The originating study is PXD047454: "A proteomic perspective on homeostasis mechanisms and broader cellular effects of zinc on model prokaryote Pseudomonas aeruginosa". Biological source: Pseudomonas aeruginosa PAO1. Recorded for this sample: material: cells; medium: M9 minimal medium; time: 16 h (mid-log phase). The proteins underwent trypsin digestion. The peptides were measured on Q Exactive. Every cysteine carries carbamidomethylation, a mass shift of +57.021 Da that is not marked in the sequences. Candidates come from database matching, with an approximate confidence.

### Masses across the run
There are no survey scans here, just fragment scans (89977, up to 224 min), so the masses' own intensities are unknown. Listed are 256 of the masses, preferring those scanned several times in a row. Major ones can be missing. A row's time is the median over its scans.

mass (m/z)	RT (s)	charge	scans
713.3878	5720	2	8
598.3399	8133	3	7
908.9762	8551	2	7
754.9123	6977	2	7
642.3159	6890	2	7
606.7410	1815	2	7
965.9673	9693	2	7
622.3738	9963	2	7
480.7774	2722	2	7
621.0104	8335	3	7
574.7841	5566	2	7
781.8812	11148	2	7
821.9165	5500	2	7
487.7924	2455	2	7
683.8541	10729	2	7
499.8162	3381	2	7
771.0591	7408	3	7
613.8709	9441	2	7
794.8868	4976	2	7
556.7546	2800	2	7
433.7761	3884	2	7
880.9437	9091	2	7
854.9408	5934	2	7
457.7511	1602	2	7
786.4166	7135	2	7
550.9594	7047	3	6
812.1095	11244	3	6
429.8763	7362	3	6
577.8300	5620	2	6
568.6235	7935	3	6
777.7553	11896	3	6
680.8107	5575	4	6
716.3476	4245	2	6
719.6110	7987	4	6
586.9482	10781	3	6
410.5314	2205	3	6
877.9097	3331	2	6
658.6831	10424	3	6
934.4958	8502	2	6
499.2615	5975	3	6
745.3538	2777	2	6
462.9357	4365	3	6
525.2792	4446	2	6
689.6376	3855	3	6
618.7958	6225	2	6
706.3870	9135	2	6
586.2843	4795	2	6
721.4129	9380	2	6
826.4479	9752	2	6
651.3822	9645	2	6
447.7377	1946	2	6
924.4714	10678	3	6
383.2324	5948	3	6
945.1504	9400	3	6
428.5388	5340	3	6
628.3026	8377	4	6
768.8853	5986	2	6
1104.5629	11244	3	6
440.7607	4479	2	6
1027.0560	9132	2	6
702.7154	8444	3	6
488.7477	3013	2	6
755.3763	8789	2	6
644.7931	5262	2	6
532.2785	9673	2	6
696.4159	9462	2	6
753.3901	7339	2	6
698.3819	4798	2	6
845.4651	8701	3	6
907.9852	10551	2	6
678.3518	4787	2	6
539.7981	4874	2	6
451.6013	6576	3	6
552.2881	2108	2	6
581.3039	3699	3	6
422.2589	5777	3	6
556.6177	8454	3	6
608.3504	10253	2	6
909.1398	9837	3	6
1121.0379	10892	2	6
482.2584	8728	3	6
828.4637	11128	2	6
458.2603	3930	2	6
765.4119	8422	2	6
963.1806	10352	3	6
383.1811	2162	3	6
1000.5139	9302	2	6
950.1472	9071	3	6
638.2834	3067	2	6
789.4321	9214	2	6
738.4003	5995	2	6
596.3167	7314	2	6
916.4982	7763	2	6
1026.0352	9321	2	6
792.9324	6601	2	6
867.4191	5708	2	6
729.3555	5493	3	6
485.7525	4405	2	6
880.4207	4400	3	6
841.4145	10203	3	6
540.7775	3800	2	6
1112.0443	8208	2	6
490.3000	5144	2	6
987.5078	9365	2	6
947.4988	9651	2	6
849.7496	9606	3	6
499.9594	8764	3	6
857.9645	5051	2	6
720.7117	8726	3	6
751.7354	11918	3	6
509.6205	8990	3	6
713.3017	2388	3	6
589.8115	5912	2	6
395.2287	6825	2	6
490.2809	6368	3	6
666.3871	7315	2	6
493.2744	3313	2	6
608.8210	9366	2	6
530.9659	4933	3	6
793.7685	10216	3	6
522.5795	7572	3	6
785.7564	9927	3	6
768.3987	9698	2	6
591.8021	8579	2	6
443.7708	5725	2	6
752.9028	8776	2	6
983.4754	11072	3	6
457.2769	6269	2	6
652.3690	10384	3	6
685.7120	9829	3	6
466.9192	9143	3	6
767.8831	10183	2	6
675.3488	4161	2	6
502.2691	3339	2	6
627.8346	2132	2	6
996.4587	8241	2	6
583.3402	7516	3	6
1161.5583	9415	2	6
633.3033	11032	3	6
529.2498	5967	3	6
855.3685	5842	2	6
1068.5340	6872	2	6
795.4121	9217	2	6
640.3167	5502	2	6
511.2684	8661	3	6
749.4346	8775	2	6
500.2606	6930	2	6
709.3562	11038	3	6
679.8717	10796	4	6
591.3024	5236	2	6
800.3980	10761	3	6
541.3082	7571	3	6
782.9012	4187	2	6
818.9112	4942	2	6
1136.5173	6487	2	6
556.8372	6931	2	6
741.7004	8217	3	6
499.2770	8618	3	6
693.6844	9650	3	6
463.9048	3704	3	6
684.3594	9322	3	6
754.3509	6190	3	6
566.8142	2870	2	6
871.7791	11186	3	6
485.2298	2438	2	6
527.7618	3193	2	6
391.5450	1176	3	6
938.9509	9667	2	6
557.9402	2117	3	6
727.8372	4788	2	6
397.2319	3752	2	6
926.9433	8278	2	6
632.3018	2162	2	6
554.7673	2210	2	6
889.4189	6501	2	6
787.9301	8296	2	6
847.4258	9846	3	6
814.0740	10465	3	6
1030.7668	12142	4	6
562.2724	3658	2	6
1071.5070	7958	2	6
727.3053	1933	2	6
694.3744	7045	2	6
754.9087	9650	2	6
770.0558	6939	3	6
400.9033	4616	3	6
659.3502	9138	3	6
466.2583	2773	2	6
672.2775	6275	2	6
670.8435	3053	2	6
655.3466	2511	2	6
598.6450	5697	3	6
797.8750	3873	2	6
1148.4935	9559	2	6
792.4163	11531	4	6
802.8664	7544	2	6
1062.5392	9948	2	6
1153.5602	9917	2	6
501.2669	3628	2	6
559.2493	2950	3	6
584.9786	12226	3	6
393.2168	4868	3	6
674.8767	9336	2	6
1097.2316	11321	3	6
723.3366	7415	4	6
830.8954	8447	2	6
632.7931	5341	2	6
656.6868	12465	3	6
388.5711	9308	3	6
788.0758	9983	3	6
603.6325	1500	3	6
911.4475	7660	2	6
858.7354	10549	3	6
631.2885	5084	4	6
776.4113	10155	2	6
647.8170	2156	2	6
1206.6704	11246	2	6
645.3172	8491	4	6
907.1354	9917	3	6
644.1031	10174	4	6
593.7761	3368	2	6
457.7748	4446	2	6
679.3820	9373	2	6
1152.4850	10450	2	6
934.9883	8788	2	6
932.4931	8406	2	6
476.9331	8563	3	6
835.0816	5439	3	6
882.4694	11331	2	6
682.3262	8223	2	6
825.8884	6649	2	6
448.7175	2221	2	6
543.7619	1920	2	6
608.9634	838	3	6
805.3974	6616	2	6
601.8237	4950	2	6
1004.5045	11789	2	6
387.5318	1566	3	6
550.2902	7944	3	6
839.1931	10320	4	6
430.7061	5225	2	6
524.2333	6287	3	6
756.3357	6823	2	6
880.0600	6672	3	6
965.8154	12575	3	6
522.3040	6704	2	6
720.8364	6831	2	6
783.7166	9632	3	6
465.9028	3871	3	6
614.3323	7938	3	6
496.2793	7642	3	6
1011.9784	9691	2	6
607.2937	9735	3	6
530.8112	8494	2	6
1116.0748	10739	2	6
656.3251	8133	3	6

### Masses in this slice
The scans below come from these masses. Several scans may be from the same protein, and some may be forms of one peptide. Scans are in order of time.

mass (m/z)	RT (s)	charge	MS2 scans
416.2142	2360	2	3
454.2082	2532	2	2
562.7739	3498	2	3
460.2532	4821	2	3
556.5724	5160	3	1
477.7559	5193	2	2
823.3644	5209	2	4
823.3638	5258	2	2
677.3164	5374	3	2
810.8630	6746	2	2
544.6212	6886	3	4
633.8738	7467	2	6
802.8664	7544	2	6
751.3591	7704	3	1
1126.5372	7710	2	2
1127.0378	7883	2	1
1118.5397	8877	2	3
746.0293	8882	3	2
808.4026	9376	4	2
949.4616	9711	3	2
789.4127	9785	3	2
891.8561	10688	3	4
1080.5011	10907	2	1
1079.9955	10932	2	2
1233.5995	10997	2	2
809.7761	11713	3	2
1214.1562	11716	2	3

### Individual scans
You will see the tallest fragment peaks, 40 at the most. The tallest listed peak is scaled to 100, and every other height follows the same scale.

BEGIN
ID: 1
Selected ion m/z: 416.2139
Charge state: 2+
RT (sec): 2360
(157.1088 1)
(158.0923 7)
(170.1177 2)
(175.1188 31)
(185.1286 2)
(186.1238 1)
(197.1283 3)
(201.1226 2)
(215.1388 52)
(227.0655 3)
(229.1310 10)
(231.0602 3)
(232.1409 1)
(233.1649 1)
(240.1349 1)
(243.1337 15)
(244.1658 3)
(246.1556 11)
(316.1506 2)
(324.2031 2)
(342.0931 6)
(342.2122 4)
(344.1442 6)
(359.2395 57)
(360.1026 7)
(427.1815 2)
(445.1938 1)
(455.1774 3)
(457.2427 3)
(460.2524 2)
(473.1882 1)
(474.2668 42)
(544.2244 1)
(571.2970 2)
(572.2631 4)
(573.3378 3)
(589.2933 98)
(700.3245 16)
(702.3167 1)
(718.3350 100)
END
Putative peptide: IEDDLAR, 0.99
From: Isocitrate dehydrogenase [NADP] (idh, Q9I0L4)
Marked peaks:
mz,ion
157.1088,y1-H2O
158.0923,y1-NH3
175.1188,y1
185.1286,internal LA
215.1388,a2
229.1310,y2-NH3
231.0602,internal DD
243.1337,b2
246.1556,y2
342.0931,internal EDD-H2O
342.2122,y3-NH3
344.1442,internal DDL
359.2395,y3
360.1026,internal EDD
445.1938,a4
455.1774,b4-H2O
457.2427,y4-NH3
473.1882,b4
474.2668,y4
572.2631,y5-NH3
589.2933,y5
700.3245,y6-H2O
718.3350,y6

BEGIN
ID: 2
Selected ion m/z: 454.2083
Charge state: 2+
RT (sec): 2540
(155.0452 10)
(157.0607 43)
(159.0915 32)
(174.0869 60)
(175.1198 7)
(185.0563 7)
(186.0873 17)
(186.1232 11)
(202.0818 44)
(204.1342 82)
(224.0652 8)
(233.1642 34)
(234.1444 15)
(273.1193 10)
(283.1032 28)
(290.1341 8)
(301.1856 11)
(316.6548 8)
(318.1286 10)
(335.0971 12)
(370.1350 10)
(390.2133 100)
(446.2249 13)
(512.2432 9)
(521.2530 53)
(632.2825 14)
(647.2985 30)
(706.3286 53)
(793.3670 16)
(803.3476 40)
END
Putative peptide: NSGQMWGK, 0.99
From: Isocitrate dehydrogenase [NADP] (idh, Q9I0L4)
Marked peaks:
mz,ion
159.0915,immonium W
174.0869,a2
185.0563,b2-NH3
186.0873,internal GQ
186.1232,y2-H2O
202.0818,b2
204.1342,y2
273.1193,internal SGQ
290.1341,internal MW-CO
318.1286,internal MW
370.1350,b4-NH3
390.2133,y3
521.2530,y4
632.2825,y5-NH3
706.3286,y6
793.3670,y7

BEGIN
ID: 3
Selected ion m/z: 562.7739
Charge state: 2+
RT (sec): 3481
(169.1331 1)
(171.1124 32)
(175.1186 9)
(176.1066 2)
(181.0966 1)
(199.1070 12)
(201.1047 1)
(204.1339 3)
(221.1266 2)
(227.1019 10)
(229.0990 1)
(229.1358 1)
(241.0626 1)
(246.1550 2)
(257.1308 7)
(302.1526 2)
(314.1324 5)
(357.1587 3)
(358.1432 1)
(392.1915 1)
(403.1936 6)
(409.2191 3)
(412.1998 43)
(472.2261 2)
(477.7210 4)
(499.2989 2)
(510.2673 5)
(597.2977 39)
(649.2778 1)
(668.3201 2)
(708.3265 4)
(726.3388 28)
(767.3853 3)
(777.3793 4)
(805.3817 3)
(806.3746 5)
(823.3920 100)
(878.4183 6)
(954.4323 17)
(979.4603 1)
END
Putative peptide: AVMPESTYAR, 0.99
From: Isocitrate dehydrogenase [NADP] (idh, Q9I0L4)
Marked peaks:
mz,ion
171.1124,b2
175.1186,y1
199.1070,internal PE-CO
201.1047,internal MP-CO
227.1019,internal PE
229.0990,internal MP
246.1550,y2
302.1526,b3
314.1324,internal PES
358.1432,internal MPE
392.1915,y3-NH3
403.1936,y7-H2O(2+)
409.2191,y3
412.1998,y7(2+)
477.7210,y8(2+)
510.2673,y4
597.2977,y5
649.2778,internal PESTYA
708.3265,y6-H2O
726.3388,y6
805.3817,y7-H2O
823.3920,y7
954.4323,y8

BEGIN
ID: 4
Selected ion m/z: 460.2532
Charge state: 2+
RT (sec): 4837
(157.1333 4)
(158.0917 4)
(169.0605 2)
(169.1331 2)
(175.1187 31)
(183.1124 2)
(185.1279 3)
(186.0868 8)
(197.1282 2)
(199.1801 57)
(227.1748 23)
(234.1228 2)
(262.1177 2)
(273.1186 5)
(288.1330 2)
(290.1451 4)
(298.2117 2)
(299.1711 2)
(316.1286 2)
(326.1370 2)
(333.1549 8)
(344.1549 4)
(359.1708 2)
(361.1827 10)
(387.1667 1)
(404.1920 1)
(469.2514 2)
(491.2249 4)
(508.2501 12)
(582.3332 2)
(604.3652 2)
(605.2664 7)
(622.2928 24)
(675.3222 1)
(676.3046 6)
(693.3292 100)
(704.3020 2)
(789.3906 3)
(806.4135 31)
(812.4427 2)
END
Putative peptide: ILANFADR, 0.99
From: Isocitrate dehydrogenase [NADP] (idh, Q9I0L4)
Marked peaks:
mz,ion
157.1333,internal LA-CO
158.0917,y1-NH3
175.1187,y1
185.1279,internal LA
186.0868,internal AN
199.1801,a2
227.1748,b2
234.1228,internal NF-CO
262.1177,internal NF
273.1186,y2-NH3
290.1451,y2
298.2117,b3
299.1711,internal LAN
333.1549,internal ANF
344.1549,y3-NH3
361.1827,y3
404.1920,internal ANFA
491.2249,y4-NH3
508.2501,y4
605.2664,y5-NH3
622.2928,y5
675.3222,y6-H2O
676.3046,y6-NH3
693.3292,y6
789.3906,y7-NH3
806.4135,y7

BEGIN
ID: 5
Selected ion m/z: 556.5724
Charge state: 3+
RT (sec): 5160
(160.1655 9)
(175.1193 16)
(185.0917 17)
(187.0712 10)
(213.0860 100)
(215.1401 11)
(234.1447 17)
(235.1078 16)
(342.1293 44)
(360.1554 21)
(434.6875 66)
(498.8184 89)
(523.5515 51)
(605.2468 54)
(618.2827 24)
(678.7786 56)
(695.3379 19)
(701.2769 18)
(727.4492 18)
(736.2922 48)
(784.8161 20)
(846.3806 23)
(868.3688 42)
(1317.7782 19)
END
Putative peptide: VPDFPEDPQTDEEK, carrying a sodium ion in place of a proton (+21.982 Da) at an undetermined site, 0.40
From: Isocitrate dehydrogenase [NADP] (idh, Q9I0L4), if the peptide is right
Marked peaks:
mz,ion
342.1293,internal PED
360.1554,internal PDF
434.6875,y7(2+)
523.5515,y13(3+)
605.2468,y10(2+)
678.7786,y11(2+)
701.2769,internal PDFPED
736.2922,y12(2+)
784.8161,y13(2+)
868.3688,y7

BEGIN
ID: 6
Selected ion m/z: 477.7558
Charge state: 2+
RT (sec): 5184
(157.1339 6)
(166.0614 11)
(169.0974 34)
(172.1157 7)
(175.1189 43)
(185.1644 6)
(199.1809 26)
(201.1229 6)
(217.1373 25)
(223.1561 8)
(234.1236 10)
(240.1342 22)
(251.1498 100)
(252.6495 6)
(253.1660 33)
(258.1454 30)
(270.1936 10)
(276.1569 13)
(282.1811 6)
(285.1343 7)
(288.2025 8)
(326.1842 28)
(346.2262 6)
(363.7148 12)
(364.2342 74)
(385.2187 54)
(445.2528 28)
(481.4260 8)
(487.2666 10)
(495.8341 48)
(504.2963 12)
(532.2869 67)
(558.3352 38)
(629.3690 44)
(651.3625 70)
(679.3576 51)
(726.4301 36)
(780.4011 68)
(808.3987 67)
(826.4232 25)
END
Putative peptide: LRDFFEK, 0.95
From: Isocitrate dehydrogenase [NADP] (idh, Q9I0L4)
Marked peaks:
mz,ion
253.1660,b2-NH3
258.1454,y2-H2O
270.1936,b2
276.1569,y2
385.2187,b3
504.2963,a4
532.2869,b4
651.3625,a5
679.3576,b5
780.4011,a6
808.3987,b6

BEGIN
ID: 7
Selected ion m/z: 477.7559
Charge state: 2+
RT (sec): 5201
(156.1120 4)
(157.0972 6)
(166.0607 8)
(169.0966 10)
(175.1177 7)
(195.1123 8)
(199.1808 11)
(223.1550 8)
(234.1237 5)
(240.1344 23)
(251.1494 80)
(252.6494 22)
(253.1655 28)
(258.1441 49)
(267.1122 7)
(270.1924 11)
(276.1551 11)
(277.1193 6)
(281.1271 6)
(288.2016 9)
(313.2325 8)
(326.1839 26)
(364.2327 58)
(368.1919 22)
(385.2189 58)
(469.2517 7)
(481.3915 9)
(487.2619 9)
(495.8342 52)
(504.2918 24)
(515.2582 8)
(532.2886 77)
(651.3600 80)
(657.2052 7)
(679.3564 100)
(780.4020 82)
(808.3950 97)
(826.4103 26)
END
Same precursor as scan 6 and at about the same time. Shared peaks include that scan's b2, b3, b4, b5, b6 and y2.
Putative peptide: LRDFFEK, 0.98
From: Isocitrate dehydrogenase [NADP] (idh, Q9I0L4)
Marked peaks:
mz,ion
253.1655,b2-NH3
258.1441,y2-H2O
270.1924,b2
276.1551,y2
277.1193,internal FE
368.1919,b3-NH3
385.2189,b3
504.2918,a4
515.2582,b4-NH3
532.2886,b4
651.3600,a5
679.3564,b5
780.4020,a6
808.3950,b6

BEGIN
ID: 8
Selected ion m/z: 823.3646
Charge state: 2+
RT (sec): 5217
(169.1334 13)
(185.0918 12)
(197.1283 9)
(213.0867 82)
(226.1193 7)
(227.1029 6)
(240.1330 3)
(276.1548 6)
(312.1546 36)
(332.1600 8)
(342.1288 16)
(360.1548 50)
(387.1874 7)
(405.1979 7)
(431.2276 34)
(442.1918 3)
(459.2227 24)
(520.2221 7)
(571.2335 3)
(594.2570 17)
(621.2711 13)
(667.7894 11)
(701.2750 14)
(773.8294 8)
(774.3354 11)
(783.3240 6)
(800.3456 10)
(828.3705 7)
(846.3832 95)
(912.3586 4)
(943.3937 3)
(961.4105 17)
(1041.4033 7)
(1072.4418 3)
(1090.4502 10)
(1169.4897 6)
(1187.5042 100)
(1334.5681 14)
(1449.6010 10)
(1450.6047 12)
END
Putative peptide: VPDFPEDPQTDEEK, 0.99
From: Isocitrate dehydrogenase [NADP] (idh, Q9I0L4)
Marked peaks:
mz,ion
169.1334,a2
185.0918,internal PD-CO
197.1283,b2
213.0867,internal PD
226.1193,internal PQ
227.1029,internal PE
276.1548,y2
312.1546,b3
342.1288,internal PED
360.1548,internal PDF
387.1874,y3-H2O
405.1979,y3
431.2276,a4
442.1918,internal DPQT
459.2227,b4
520.2221,y4
571.2335,internal PQTDE
594.2570,y10(2+)
621.2711,y5
667.7894,y11(2+)
701.2750,internal PDFPED
773.8294,y13(2+)
774.3354,y13(2+)+i
800.3456,b7
828.3705,y7-H2O
846.3832,y7
943.3937,y8-H2O
961.4105,y8
1072.4418,y9-H2O
1090.4502,y9
1169.4897,y10-H2O
1187.5042,y10
1334.5681,y11
1449.6010,y12
1450.6047,y12+i

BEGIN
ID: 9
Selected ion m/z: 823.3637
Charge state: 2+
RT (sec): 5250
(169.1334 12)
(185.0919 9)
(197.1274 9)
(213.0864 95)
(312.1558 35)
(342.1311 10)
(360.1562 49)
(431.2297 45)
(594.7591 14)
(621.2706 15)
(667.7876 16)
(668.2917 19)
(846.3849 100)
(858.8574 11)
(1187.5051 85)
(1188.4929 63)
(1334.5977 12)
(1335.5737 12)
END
Same precursor as scan 8. Recurring here: that scan's b2, b3, y5, y7, y10 and y11(2+).
Putative peptide: VPDFPEDPQTDEEK, 0.90
From: Isocitrate dehydrogenase [NADP] (idh, Q9I0L4)
Marked peaks:
mz,ion
169.1334,a2
185.0919,internal PD-CO
197.1274,b2
213.0864,internal PD
312.1558,b3
342.1311,internal PED
360.1562,internal PDF
621.2706,y5
667.7876,y11(2+)
668.2917,internal PEDPQT
846.3849,y7
1187.5051,y10

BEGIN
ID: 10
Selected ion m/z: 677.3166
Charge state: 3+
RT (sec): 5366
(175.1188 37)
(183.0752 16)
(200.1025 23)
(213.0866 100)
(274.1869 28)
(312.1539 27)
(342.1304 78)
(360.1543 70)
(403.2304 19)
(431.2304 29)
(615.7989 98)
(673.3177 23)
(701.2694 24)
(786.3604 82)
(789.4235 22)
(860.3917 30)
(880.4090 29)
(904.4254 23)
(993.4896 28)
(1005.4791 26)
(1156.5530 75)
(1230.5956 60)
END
Against scan 8, this peptide measures about 384.21 Da heavier. Shared peaks include scan 8's b3. Moved by the same mass, divided by the ion's charge: scan 8's y3 to 789.4235 (y6 here), y4 to 904.4254 (y7 here), y5 to 1005.4791 (y8 here), y7 to 1230.5956 (y10 here), y10(2+) to 786.3604 (y13(2+) here).
Putative peptide: VPDFPEDPQTDEEKEVR, 0.99
From: Isocitrate dehydrogenase [NADP] (idh, Q9I0L4)
Marked peaks:
mz,ion
175.1188,y1
213.0866,internal PD
274.1869,y2
312.1539,b3
342.1304,internal PED
360.1543,internal PDF
403.2304,y3
615.7989,y10(2+)
673.3177,y11(2+)
786.3604,y13(2+)
789.4235,y6
904.4254,y7
1005.4791,y8
1230.5956,y10

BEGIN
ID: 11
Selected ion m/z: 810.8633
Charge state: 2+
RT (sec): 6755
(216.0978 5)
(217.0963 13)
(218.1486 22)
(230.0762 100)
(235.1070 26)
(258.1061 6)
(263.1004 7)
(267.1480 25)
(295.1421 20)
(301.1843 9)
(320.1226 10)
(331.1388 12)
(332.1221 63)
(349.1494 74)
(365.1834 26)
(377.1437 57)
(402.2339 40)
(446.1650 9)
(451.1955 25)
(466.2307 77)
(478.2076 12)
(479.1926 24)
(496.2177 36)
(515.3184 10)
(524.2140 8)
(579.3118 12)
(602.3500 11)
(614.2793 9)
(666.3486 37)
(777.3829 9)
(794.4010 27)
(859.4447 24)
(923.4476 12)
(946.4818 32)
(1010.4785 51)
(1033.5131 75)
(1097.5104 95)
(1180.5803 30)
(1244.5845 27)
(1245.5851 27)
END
Putative peptide: GGDFFSSEQSITM[+15.9949]AK, 0.99
From: Isocitrate dehydrogenase [NADP] (idh, Q9I0L4)
Marked peaks:
mz,ion
216.0978,internal QS
217.0963,internal FS-H2O
218.1486,y2
230.0762,b3
235.1070,internal FS
258.1061,internal EQ
263.1004,internal DF
267.1480,internal FF-CO
295.1421,internal FF
301.1843,y3-CH4SO
320.1226,internal GDF
349.1494,a4
365.1834,y3
377.1437,b4
402.2339,y4-CH4SO
466.2307,y4
496.2177,a5
515.3184,y5-CH4SO
524.2140,b5
579.3118,y5
602.3500,y6-CH4SO
614.2793,y11-NH3(2+)
666.3486,y6
777.3829,y7-NH3
794.4010,y7
859.4447,y8-CH4SO
923.4476,y8
946.4818,y9-CH4SO
1010.4785,y9
1033.5131,y10-CH4SO
1097.5104,y10
1180.5803,y11-CH4SO
1244.5845,y11
1245.5851,y11+i

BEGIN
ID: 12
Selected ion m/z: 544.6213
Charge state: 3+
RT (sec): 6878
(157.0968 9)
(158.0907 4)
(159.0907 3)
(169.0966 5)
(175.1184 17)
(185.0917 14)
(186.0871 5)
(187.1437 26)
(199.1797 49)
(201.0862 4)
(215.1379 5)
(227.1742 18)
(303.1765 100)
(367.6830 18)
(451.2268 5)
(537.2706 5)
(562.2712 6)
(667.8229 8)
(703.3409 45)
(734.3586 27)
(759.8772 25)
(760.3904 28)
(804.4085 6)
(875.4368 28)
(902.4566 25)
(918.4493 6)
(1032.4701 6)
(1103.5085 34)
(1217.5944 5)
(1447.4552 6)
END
Putative peptide: ILANFADRLEADQR, 0.90
From: Isocitrate dehydrogenase [NADP] (idh, Q9I0L4)
Marked peaks:
mz,ion
158.0907,y1-NH3
175.1184,y1
186.0871,internal AN
199.1797,a2
201.0862,internal EA
227.1742,b2
303.1765,y2
537.2706,y9(2+)
667.8229,y11(2+)
703.3409,y12(2+)
759.8772,y13(2+)

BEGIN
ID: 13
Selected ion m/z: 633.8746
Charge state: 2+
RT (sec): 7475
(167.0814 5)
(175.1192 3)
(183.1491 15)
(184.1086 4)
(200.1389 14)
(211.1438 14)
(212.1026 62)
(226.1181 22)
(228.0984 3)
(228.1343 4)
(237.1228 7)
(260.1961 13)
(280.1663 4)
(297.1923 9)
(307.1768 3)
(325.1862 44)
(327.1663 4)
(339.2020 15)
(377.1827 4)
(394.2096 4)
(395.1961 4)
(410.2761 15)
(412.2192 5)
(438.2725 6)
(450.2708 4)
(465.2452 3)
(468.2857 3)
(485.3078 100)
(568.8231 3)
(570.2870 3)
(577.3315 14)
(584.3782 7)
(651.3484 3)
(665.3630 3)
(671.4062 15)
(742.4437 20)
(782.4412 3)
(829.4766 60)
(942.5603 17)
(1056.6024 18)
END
Putative peptide: LPNISASVPQLK, 0.99
From: Isocitrate dehydrogenase [NADP] (idh, Q9I0L4)
Marked peaks:
mz,ion
183.1491,a2
184.1086,internal PN-CO
200.1389,internal NI-CO
211.1438,b2
212.1026,internal PN
226.1181,internal PQ
228.1343,internal NI
260.1961,y2
297.1923,a3
307.1768,b3-H2O
325.1862,b3
339.2020,internal PQL
410.2761,a4
412.2192,internal PNIS
438.2725,b4
468.2857,y4-NH3
485.3078,y4
568.8231,y11-NH3(2+)
570.2870,internal PNISAS
577.3315,y11(2+)
584.3782,y5
665.3630,b7-H2O
671.4062,y6
742.4437,y7
782.4412,b8
829.4766,y8
942.5603,y9
1056.6024,y10

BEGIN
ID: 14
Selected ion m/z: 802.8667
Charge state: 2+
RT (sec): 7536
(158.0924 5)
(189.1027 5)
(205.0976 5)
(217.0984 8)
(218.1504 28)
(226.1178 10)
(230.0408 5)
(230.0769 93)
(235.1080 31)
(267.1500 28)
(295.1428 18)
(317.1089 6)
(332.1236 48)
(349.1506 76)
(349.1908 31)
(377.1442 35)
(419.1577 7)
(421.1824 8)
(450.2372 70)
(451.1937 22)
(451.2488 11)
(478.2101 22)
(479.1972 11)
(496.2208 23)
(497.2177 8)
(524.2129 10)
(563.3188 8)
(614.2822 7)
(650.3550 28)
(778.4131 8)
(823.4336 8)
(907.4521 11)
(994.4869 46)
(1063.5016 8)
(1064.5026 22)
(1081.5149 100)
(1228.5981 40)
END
Relative to scan 11, this peptide measures about 15.99 Da lighter. Shared peaks include that scan's b3, b4, b5 and y2. Shifted by that mass: scan 11's y3 to 349.1908, y4 to 450.2372, y5 to 563.3188, y6 to 650.3550, y7 to 778.4131.
Putative peptide: GGDFFSSEQSITMAK, 0.99
From: Isocitrate dehydrogenase [NADP] (idh, Q9I0L4)
Marked peaks:
mz,ion
217.0984,internal FS-H2O
218.1504,y2
230.0769,b3
235.1080,internal FS
267.1500,internal FF-CO
295.1428,internal FF
349.1506,a4
349.1908,y3
377.1442,b4
450.2372,y4
496.2208,a5
524.2129,b5
563.3188,y5
650.3550,y6
778.4131,y7
907.4521,y8
994.4869,y9
1063.5016,y10-H2O
1064.5026,y10-NH3
1081.5149,y10
1228.5981,y11

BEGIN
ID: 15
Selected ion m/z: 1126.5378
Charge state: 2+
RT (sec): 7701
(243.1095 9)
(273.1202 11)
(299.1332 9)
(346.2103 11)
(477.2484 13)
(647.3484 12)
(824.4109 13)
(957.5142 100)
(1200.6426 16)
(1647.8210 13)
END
Putative peptide: TNGAFDPTTM[+15.9949]GSVPNVGLMAQK, 0.90
From: Isocitrate dehydrogenase [NADP] (idh, Q9I0L4)
Marked peaks:
mz,ion
243.1095,internal NGA
273.1202,b3
346.2103,y3
477.2484,y4
647.3484,y6
957.5142,y9
1200.6426,y12

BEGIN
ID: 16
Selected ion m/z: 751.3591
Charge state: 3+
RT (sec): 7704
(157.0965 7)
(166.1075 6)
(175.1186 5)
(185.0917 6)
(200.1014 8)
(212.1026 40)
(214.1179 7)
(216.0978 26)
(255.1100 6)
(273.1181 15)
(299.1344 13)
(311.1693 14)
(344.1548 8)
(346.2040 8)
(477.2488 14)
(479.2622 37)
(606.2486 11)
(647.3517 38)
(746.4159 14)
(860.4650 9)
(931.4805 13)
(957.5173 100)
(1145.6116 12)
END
The same neutral mass as scan 15, in a different charge state and at about the same time. Shared peaks include scan 15's b3, y3, y4, y6 and y9.
Putative peptide: TNGAFDPTTM[+15.9949]GSVPNVGLMAQK, 0.90
From: Isocitrate dehydrogenase [NADP] (idh, Q9I0L4)
Marked peaks:
mz,ion
157.0965,internal VG
200.1014,internal AQ
212.1026,internal PN
214.1179,internal NV
216.0978,b2
255.1100,b3-H2O
273.1181,b3
311.1693,internal VPN
344.1548,b4
346.2040,y3
477.2488,y4
479.2622,y9(2+)
606.2486,b6
647.3517,y6
746.4159,y7
860.4650,y8
957.5173,y9

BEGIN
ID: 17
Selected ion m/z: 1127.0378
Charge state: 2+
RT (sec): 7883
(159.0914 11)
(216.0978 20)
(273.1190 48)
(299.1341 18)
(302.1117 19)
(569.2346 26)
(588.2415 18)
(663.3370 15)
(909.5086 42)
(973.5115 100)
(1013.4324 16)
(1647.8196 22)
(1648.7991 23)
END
Putative peptide: TNGAFDPTTMGSVPNVGLM[+15.9949]AQK via the M+1 peak, 0.60
From: Isocitrate dehydrogenase [NADP] (idh, Q9I0L4), if the peptide is right
Marked peaks:
mz,ion
216.0978,b2
273.1190,b3
588.2415,b6-H2O
663.3370,y6
973.5115,y9

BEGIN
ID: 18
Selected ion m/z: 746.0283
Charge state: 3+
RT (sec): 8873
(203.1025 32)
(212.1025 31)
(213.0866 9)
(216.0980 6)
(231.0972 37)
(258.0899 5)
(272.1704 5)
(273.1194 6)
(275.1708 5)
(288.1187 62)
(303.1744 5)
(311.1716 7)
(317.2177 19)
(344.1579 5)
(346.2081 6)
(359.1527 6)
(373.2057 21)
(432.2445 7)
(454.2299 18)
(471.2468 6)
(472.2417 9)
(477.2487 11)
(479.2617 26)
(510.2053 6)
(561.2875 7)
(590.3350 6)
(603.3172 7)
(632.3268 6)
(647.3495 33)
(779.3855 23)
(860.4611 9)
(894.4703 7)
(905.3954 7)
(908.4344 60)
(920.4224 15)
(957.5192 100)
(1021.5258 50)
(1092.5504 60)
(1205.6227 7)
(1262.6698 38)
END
Relative to scan 16, this peptide measures about 15.99 Da lighter. Shared peaks include that scan's b3, b4, y3, y4, y6, y8, y9 and y9(2+).
Putative peptide: TNGAFDPTTMGSVPNVGLMAQK, 0.99
From: Isocitrate dehydrogenase [NADP] (idh, Q9I0L4)
Marked peaks:
mz,ion
216.0980,b2
273.1194,b3
275.1708,y2
311.1716,internal VPN
344.1579,b4
346.2081,y3
477.2487,y4
479.2617,y9(2+)
590.3350,y5
647.3495,y6
860.4611,y8
905.3954,b9
957.5192,y9

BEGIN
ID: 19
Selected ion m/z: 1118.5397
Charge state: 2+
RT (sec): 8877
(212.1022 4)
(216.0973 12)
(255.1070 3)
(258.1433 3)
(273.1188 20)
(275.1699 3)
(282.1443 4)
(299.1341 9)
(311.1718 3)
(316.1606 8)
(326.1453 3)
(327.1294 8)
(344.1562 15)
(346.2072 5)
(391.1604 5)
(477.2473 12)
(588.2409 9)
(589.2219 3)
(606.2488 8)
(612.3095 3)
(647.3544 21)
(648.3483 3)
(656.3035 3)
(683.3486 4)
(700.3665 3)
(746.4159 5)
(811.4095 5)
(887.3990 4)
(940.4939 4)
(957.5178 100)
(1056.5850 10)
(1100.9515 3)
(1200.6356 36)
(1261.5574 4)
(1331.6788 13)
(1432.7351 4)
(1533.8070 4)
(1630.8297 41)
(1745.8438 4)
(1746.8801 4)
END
Same neutral mass as scan 18, at another charge and at about the same time. Shared peaks include scan 18's b2, b3, b4, y2, y3, y4, y6 and y9.
Putative peptide: TNGAFDPTTMGSVPNVGLMAQK, 0.99
From: Isocitrate dehydrogenase [NADP] (idh, Q9I0L4)
Marked peaks:
mz,ion
212.1022,internal PN
216.0973,b2
255.1070,b3-H2O
258.1433,y2-NH3
273.1188,b3
275.1699,y2
311.1718,internal VPN
316.1606,a4
326.1453,b4-H2O
327.1294,b4-NH3
344.1562,b4
346.2072,y3
391.1604,internal GAFD
477.2473,y4
588.2409,b6-H2O
589.2219,b6-NH3
606.2488,b6
647.3544,y6
746.4159,y7
887.3990,b9-H2O
940.4939,y9-NH3
957.5178,y9
1056.5850,y10
1200.6356,y12
1261.5574,b13-H2O
1331.6788,y13
1432.7351,y14
1630.8297,y16
1745.8438,y17

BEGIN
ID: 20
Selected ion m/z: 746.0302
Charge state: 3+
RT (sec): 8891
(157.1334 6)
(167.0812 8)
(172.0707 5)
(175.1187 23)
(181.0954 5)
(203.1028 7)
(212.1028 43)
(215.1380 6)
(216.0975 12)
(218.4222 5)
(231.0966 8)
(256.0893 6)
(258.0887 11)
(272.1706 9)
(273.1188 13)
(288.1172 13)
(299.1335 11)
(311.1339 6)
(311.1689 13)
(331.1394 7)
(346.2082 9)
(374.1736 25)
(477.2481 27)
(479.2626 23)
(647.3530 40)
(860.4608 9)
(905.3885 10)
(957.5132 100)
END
Same neutral mass as scan 19, in a different charge state and at about the same time. The peaks in common include scan 19's b2, b3, y3, y4, y6 and y9.
Putative peptide: TNGAFDPTTMGSVPNVGLMAQK, 0.90
From: Isocitrate dehydrogenase [NADP] (idh, Q9I0L4)
Marked peaks:
mz,ion
172.0707,internal NG
203.1028,internal TT
212.1028,internal PN
216.0975,b2
256.0893,b3-NH3
273.1188,b3
311.1689,internal VPN
346.2082,y3
477.2481,y4
479.2626,y9(2+)
647.3530,y6
860.4608,y8
957.5132,y9

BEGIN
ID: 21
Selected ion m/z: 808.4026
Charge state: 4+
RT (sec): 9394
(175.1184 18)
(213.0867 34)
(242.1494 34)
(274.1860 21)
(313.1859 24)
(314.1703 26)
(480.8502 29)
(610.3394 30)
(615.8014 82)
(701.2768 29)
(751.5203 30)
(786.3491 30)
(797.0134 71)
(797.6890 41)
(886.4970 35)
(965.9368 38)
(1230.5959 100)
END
Compared with scan 10, the neutral mass is about 1200.65 Da heavier. The peaks in common include that scan's y1, y2, y10 and y10(2+).
Putative peptide: GAIAELQGLGYKVPDFPEDPQTDEEKEVR, 0.90
From: Isocitrate dehydrogenase [NADP] (idh, Q9I0L4)
Marked peaks:
mz,ion
175.1184,y1
213.0867,internal PD
242.1494,b3
274.1860,y2
313.1859,b4
314.1703,internal IAE
615.8014,y10(2+)
701.2768,internal PDFPED
965.9368,y16(2+)
1230.5959,y10

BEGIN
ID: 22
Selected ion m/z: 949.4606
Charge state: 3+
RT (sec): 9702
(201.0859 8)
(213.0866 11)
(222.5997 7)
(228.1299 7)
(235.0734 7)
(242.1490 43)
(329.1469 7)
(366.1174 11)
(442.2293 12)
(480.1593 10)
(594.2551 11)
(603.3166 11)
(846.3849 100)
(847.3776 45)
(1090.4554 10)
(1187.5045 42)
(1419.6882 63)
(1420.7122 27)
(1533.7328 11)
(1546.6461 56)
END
Relative to scan 8, the neutral mass is about 1200.65 Da heavier. The peaks in common include that scan's y7, y9, y10 and y10(2+).
Putative peptide: GAIAELQGLGYKVPDFPEDPQTDEEK, 0.60
From: Isocitrate dehydrogenase [NADP] (idh, Q9I0L4), if the peptide is right
Marked peaks:
mz,ion
201.0859,internal AE
213.0866,internal PD
242.1490,b3
442.2293,b5
594.2551,y10(2+)
846.3849,y7
1090.4554,y9
1187.5045,y10
1546.6461,y13
Another precursor seems to contribute: M[+15.9949]SMNPFCEIAVEEAVR, 2+, precursor 949.93. Ions: b2 235.0734, b3 366.1174, b4 480.1593, y12 1419.6882, y13 1533.7328

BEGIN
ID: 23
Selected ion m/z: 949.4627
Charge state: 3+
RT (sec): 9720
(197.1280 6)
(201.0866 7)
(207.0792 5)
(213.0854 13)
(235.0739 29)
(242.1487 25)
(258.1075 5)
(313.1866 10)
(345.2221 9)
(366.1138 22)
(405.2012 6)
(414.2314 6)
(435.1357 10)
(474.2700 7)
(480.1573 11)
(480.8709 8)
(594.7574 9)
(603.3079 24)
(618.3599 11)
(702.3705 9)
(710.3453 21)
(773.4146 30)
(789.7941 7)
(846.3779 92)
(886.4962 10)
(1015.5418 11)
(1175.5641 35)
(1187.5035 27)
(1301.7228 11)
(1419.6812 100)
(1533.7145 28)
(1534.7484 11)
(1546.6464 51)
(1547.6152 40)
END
Against scan 21, the neutral mass is about 384.22 Da lighter. Recurring here: scan 21's b3 and b4. Shifted by that mass: that scan's y10 to 846.3779 (y7 here).
Putative peptide: GAIAELQGLGYKVPDFPEDPQTDEEK, 0.60
From: Isocitrate dehydrogenase [NADP] (idh, Q9I0L4), if the peptide is right
Marked peaks:
mz,ion
242.1487,b3
313.1866,b4
405.2012,y3
846.3779,y7
1187.5035,y10
1546.6464,y13
Another precursor seems to contribute: M[+15.9949]SMNPFCEIAVEEAVR, 2+, precursor 949.92. Ions: b2 235.0739, y3 345.2221, b3 366.1138, b4 480.1573, y5 603.3079, y6 702.3705, y7 773.4146, y8 886.4962, y9 1015.5418, y10 1175.5641, y12 1419.6812

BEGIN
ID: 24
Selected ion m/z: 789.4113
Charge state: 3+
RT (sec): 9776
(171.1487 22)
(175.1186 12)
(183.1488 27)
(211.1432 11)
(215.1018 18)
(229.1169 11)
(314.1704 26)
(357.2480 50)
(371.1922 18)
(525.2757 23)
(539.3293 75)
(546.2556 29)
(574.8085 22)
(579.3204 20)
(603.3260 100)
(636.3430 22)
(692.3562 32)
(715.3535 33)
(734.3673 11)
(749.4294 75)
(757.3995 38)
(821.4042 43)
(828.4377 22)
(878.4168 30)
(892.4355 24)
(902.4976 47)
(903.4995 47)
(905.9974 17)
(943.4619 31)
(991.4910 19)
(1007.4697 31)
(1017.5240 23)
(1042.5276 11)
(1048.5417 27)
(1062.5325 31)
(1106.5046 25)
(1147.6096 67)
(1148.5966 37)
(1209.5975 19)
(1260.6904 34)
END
Putative peptide: GITNLHIPSDVIVDASMPAM[+15.9949]IR, 0.98
From: Isocitrate dehydrogenase [NADP] (idh, Q9I0L4)
Marked peaks:
mz,ion
175.1186,y1
539.3293,y5-CH4SO
603.3260,y5
636.3430,b6
734.3673,y6
749.4294,b7
757.3995,y7-CH4SO
821.4042,y7
828.4377,y8-CH4SO
892.4355,y8
943.4619,y9-CH4SO
1007.4697,y9
1042.5276,y10-CH4SO
1048.5417,b10
1147.6096,b11
1260.6904,b12
Another precursor seems to contribute: VVDLQSGTFSDAQDPLGYDPLK, 3+, precursor 789.06. Ions: b3 314.1704, y3 357.2480, y6 692.3562, y8 902.4976, y9 1017.5240

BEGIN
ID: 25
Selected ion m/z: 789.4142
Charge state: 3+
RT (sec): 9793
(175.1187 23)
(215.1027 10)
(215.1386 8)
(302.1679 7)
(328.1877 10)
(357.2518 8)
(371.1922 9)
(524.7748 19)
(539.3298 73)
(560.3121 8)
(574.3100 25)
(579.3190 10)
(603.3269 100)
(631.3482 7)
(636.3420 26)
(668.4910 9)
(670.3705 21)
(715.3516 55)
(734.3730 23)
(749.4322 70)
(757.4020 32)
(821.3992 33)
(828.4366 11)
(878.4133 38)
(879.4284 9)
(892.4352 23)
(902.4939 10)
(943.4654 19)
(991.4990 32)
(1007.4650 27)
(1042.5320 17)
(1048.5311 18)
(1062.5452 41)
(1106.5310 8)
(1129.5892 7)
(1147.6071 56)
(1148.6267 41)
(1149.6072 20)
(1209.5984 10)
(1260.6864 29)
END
Same precursor as scan 24 and at about the same time. Shared peaks include that scan's b11, b12, y1, y5, y6, y7, y8 and y9.
Putative peptide: GITNLHIPSDVIVDASMPAM[+15.9949]IR, 0.99
From: Isocitrate dehydrogenase [NADP] (idh, Q9I0L4)
Marked peaks:
mz,ion
175.1187,y1
215.1027,internal DV
215.1386,internal IT
302.1679,y5(2+)
328.1877,internal DVI
524.7748,b10(2+)
539.3298,y5-CH4SO
574.3100,b11(2+)
603.3269,y5
636.3420,b6
670.3705,y6-CH4SO
734.3730,y6
749.4322,b7
757.4020,y7-CH4SO
821.3992,y7
828.4366,y8-CH4SO
892.4352,y8
943.4654,y9-CH4SO
1007.4650,y9
1042.5320,y10-CH4SO
1048.5311,b10
1106.5310,y10
1129.5892,b11-H2O
1147.6071,b11
1260.6864,b12

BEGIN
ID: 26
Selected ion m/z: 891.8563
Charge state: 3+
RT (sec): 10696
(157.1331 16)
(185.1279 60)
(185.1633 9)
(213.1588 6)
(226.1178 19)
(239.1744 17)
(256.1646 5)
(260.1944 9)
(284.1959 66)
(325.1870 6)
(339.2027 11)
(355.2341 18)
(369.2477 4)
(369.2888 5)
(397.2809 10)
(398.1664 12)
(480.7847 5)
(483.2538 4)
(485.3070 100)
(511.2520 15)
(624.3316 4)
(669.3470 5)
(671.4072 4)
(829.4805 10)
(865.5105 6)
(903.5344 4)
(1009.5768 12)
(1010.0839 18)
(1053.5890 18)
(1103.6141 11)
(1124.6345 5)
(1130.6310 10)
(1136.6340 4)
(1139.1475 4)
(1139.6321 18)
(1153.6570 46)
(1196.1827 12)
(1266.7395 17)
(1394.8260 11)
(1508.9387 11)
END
Against scan 13, the neutral mass is about 1406.81 Da heavier. Shared peaks include that scan's y2, y4, y6 and y8.
Putative peptide: LAVLATSPDANIIKLPNISASVPQLK, 0.99
From: Isocitrate dehydrogenase [NADP] (idh, Q9I0L4)
Marked peaks:
mz,ion
157.1331,a2
185.1279,b2
185.1633,internal VL-CO
213.1588,internal VL
226.1178,internal PQ
260.1944,y2
284.1959,b3
325.1870,internal LPN
339.2027,internal PQL
355.2341,internal AVLA
397.2809,b4
398.1664,internal PDAN
483.2538,internal PNISA
485.3070,y4
511.2520,internal PDANI
624.3316,internal PDANII
671.4072,y6
829.4805,y8
903.5344,y17(2+)
1009.5768,y19(2+)
1010.0839,y19(2+)+i
1103.6141,y21(2+)
1130.6310,y22-NH3(2+)
1136.6340,y11-NH3
1139.1475,y22(2+)
1153.6570,y11
1266.7395,y12
1394.8260,y13

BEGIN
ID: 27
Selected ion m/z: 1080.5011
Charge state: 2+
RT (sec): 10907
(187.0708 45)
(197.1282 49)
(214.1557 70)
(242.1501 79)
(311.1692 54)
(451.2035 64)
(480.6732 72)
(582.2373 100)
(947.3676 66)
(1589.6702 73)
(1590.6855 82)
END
Putative peptide: QLSLQEGEVLDSMFMSCGK via the M+1 peak, 0.90
From: Isocitrate dehydrogenase [NADP] (idh, Q9I0L4)
Marked peaks:
mz,ion
187.0708,internal EG
214.1557,a2
242.1501,b2
311.1692,b3-H2O
451.2035,y4
582.2373,y5
947.3676,y8
1589.6702,y14
1590.6855,y14+i

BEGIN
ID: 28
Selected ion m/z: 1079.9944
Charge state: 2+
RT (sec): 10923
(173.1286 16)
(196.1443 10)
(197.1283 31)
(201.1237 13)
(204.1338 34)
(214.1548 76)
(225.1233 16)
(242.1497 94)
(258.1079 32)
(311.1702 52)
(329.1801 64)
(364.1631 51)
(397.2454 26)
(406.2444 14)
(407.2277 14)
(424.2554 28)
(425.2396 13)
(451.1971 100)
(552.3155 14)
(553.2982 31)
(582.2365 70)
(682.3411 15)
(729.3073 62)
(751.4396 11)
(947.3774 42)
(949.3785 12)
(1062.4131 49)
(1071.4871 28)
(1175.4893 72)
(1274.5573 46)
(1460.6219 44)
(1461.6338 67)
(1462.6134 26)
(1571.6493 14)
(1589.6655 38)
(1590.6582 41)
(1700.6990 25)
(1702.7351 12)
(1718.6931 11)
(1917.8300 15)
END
Putative peptide: QLSLQEGEVLDSMFMSCGK, 0.99
From: Isocitrate dehydrogenase [NADP] (idh, Q9I0L4)
Marked peaks:
mz,ion
173.1286,internal LS-CO
201.1237,internal LS
204.1338,y2
214.1548,a2
225.1233,b2-NH3
242.1497,b2
258.1079,internal QE
311.1702,b3-H2O
329.1801,b3
364.1631,y3
424.2554,b4-H2O
425.2396,b4-NH3
451.1971,y4
552.3155,b5-H2O
553.2982,b5-NH3
582.2365,y5
682.3411,b6-NH3
729.3073,y6
947.3774,y8
1062.4131,y9
1071.4871,p-NH3(2+)
1175.4893,y10
1274.5573,y11
1460.6219,y13
1461.6338,y13+i
1571.6493,y14-H2O
1589.6655,y14
1590.6582,y14+i
1700.6990,y15-NH3
1917.8300,y17

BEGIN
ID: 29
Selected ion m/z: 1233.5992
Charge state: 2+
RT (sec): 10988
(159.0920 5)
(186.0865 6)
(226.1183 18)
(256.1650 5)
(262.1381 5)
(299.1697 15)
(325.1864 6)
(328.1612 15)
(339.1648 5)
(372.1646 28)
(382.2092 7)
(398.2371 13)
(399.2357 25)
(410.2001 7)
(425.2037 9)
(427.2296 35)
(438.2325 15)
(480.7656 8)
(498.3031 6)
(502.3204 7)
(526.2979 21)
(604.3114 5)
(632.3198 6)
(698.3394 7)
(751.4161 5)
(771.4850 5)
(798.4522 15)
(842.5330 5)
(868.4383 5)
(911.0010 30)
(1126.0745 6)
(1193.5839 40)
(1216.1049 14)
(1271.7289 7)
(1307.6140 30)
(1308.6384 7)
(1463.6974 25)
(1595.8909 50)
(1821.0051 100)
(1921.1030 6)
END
Putative peptide: WGQLFEELGVNPNNGISSVYDK, 0.90
From: Isocitrate dehydrogenase [NADP] (idh, Q9I0L4)
Marked peaks:
mz,ion
159.0920,immonium W
262.1381,y2
299.1697,internal GQL
372.1646,b3
425.2037,y3
632.3198,b5
698.3394,y6
868.4383,y8
1193.5839,y11
1307.6140,y12
1463.6974,y14

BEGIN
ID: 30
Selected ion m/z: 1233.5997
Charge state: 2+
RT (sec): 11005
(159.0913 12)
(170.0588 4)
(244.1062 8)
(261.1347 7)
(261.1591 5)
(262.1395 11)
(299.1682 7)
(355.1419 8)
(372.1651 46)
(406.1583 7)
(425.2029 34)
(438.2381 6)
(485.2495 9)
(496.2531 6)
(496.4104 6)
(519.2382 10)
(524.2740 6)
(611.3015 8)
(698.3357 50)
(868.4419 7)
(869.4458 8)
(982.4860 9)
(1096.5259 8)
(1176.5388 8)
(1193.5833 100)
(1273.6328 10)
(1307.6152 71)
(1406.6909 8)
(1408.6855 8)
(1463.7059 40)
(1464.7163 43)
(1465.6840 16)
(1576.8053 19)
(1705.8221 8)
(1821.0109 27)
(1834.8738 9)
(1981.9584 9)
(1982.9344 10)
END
The same precursor as scan 29 and at about the same time. The peaks in common include scan 29's b3, y2, y3, y6, y8, y11, y12 and y14.
Putative peptide: WGQLFEELGVNPNNGISSVYDK, 0.99
From: Isocitrate dehydrogenase [NADP] (idh, Q9I0L4)
Marked peaks:
mz,ion
159.0913,immonium W
244.1062,b2
261.1591,internal LF
262.1395,y2
355.1419,b3-NH3
372.1651,b3
406.1583,internal FEE
425.2029,y3
485.2495,b4
496.2531,internal PNNGI
524.2740,y4
611.3015,y5
698.3357,y6
868.4419,y8
869.4458,y8+i
982.4860,y9
1096.5259,y10
1176.5388,y11-NH3
1193.5833,y11
1273.6328,b11
1307.6152,y12
1406.6909,y13
1463.7059,y14
1464.7163,y14+i
1576.8053,y15
1705.8221,y16
1834.8738,y17
1981.9584,y18

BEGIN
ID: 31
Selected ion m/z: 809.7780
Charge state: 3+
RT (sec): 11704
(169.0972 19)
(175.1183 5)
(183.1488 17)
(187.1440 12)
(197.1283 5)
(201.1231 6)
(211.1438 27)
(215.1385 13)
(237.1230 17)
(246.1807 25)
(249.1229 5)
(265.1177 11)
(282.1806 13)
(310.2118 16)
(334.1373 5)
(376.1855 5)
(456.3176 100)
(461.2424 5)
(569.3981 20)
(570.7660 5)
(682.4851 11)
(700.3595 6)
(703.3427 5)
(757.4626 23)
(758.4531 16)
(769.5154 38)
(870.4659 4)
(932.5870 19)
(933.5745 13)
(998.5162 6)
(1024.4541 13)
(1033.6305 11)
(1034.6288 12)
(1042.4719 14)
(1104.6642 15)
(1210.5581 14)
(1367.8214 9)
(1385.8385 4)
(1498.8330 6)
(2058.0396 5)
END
Putative peptide: ITYTFTDEAPALATYSLLPIVK, 0.90
From: Isocitrate dehydrogenase [NADP] (idh, Q9I0L4)
Marked peaks:
mz,ion
169.0972,internal AP
183.1488,internal LP-CO
187.1440,a2
197.1283,b2-H2O
201.1231,internal SL
211.1438,internal LP
215.1385,b2
237.1230,internal TY-CO
246.1807,y2
249.1229,internal TF
265.1177,internal TY
282.1806,internal PAL
310.2118,internal PIV
456.3176,y4
461.2424,b4-H2O
569.3981,y5
682.4851,y6
769.5154,y7
932.5870,y8
1024.4541,b9-H2O
1033.6305,y9
1034.6288,y9+i
1042.4719,b9
1104.6642,y10
1210.5581,b11
1367.8214,y13-H2O
1385.8385,y13

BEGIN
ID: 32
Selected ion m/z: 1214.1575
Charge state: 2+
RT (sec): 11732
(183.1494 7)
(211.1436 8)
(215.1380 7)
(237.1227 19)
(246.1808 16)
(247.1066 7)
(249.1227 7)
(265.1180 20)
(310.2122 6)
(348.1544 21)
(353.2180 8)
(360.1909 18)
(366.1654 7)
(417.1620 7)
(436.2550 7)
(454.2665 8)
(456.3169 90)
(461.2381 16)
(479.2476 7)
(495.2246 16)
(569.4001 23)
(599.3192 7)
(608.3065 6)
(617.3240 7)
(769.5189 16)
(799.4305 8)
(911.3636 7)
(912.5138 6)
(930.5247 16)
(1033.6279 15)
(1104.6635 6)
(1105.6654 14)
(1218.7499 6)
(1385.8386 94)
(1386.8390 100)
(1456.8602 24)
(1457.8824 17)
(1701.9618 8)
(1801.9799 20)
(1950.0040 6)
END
Same neutral mass as scan 31, at another charge and at about the same time. Recurring here: that scan's b2, y2, y4, y5, y7, y9, y10 and y13.
Putative peptide: ITYTFTDEAPALATYSLLPIVK, 0.99
From: Isocitrate dehydrogenase [NADP] (idh, Q9I0L4)
Marked peaks:
mz,ion
183.1494,internal LP-CO
211.1436,internal LP
215.1380,b2
237.1227,internal TY-CO
246.1808,y2
247.1066,internal TY-H2O
249.1227,internal TF
265.1180,internal TY
310.2122,internal PIV
348.1544,internal TYT-H2O
353.2180,internal APAL
360.1909,b3-H2O
366.1654,internal TYT
417.1620,internal TDEA
454.2665,internal PALAT
456.3169,y4
461.2381,b4-H2O
479.2476,b4
569.4001,y5
608.3065,b5-H2O
617.3240,internal PALATY
769.5189,y7
1033.6279,y9
1104.6635,y10
1385.8386,y13
1386.8390,y13+i
1456.8602,y14
1801.9799,y17

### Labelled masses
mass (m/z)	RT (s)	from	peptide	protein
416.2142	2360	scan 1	IEDDLAR	idh
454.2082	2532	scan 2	NSGQMWGK	idh
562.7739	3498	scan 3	AVMPESTYAR	idh
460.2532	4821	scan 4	ILANFADR	idh
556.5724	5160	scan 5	VPDFPEDPQTDEEK, carrying a sodium ion in place of a proton (+21.982 Da) at an undetermined site (only a guess)	idh, if the peptide is right
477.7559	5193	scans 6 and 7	LRDFFEK	idh
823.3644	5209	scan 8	VPDFPEDPQTDEEK	idh
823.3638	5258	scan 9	VPDFPEDPQTDEEK	idh
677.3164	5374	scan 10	VPDFPEDPQTDEEKEVR	idh
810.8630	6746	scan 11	GGDFFSSEQSITM[+15.9949]AK	idh
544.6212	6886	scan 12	ILANFADRLEADQR	idh
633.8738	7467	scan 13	LPNISASVPQLK	idh
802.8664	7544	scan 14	GGDFFSSEQSITMAK	idh
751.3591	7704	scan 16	TNGAFDPTTM[+15.9949]GSVPNVGLMAQK	idh
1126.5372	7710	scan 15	TNGAFDPTTM[+15.9949]GSVPNVGLMAQK	idh
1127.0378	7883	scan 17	TNGAFDPTTMGSVPNVGLM[+15.9949]AQK via the M+1 peak (uncertain)	idh, if the peptide is right
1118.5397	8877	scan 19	TNGAFDPTTMGSVPNVGLMAQK	idh
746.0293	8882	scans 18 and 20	TNGAFDPTTMGSVPNVGLMAQK	idh
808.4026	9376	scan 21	GAIAELQGLGYKVPDFPEDPQTDEEKEVR	idh
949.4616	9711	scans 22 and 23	GAIAELQGLGYKVPDFPEDPQTDEEK (uncertain)	idh, if the peptide is right
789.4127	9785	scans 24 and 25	GITNLHIPSDVIVDASMPAM[+15.9949]IR	idh
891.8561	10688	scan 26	LAVLATSPDANIIKLPNISASVPQLK	idh
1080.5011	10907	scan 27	QLSLQEGEVLDSMFMSCGK via the M+1 peak	idh
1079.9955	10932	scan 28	QLSLQEGEVLDSMFMSCGK	idh
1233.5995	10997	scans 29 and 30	WGQLFEELGVNPNNGISSVYDK	idh
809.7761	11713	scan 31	ITYTFTDEAPALATYSLLPIVK	idh
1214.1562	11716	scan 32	ITYTFTDEAPALATYSLLPIVK	idh

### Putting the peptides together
- Scans 1, 2, 3, 4, 6, 7, 8, 9, 10, 11, 12, 13, 14, 15, 16, 18, 19, 20, 21, 24, 25, 26, 27, 28, 29, 30, 31 and 32: 17 peptides of Isocitrate dehydrogenase [NADP] (idh, Q9I0L4). These scans cover residues 7-28, 49-124, 179-193, 213-238, 282-303, 337-366, 375-384 and 395-416 of its 741 residues. Scans 5, 17, 22 and 23 may belong here too.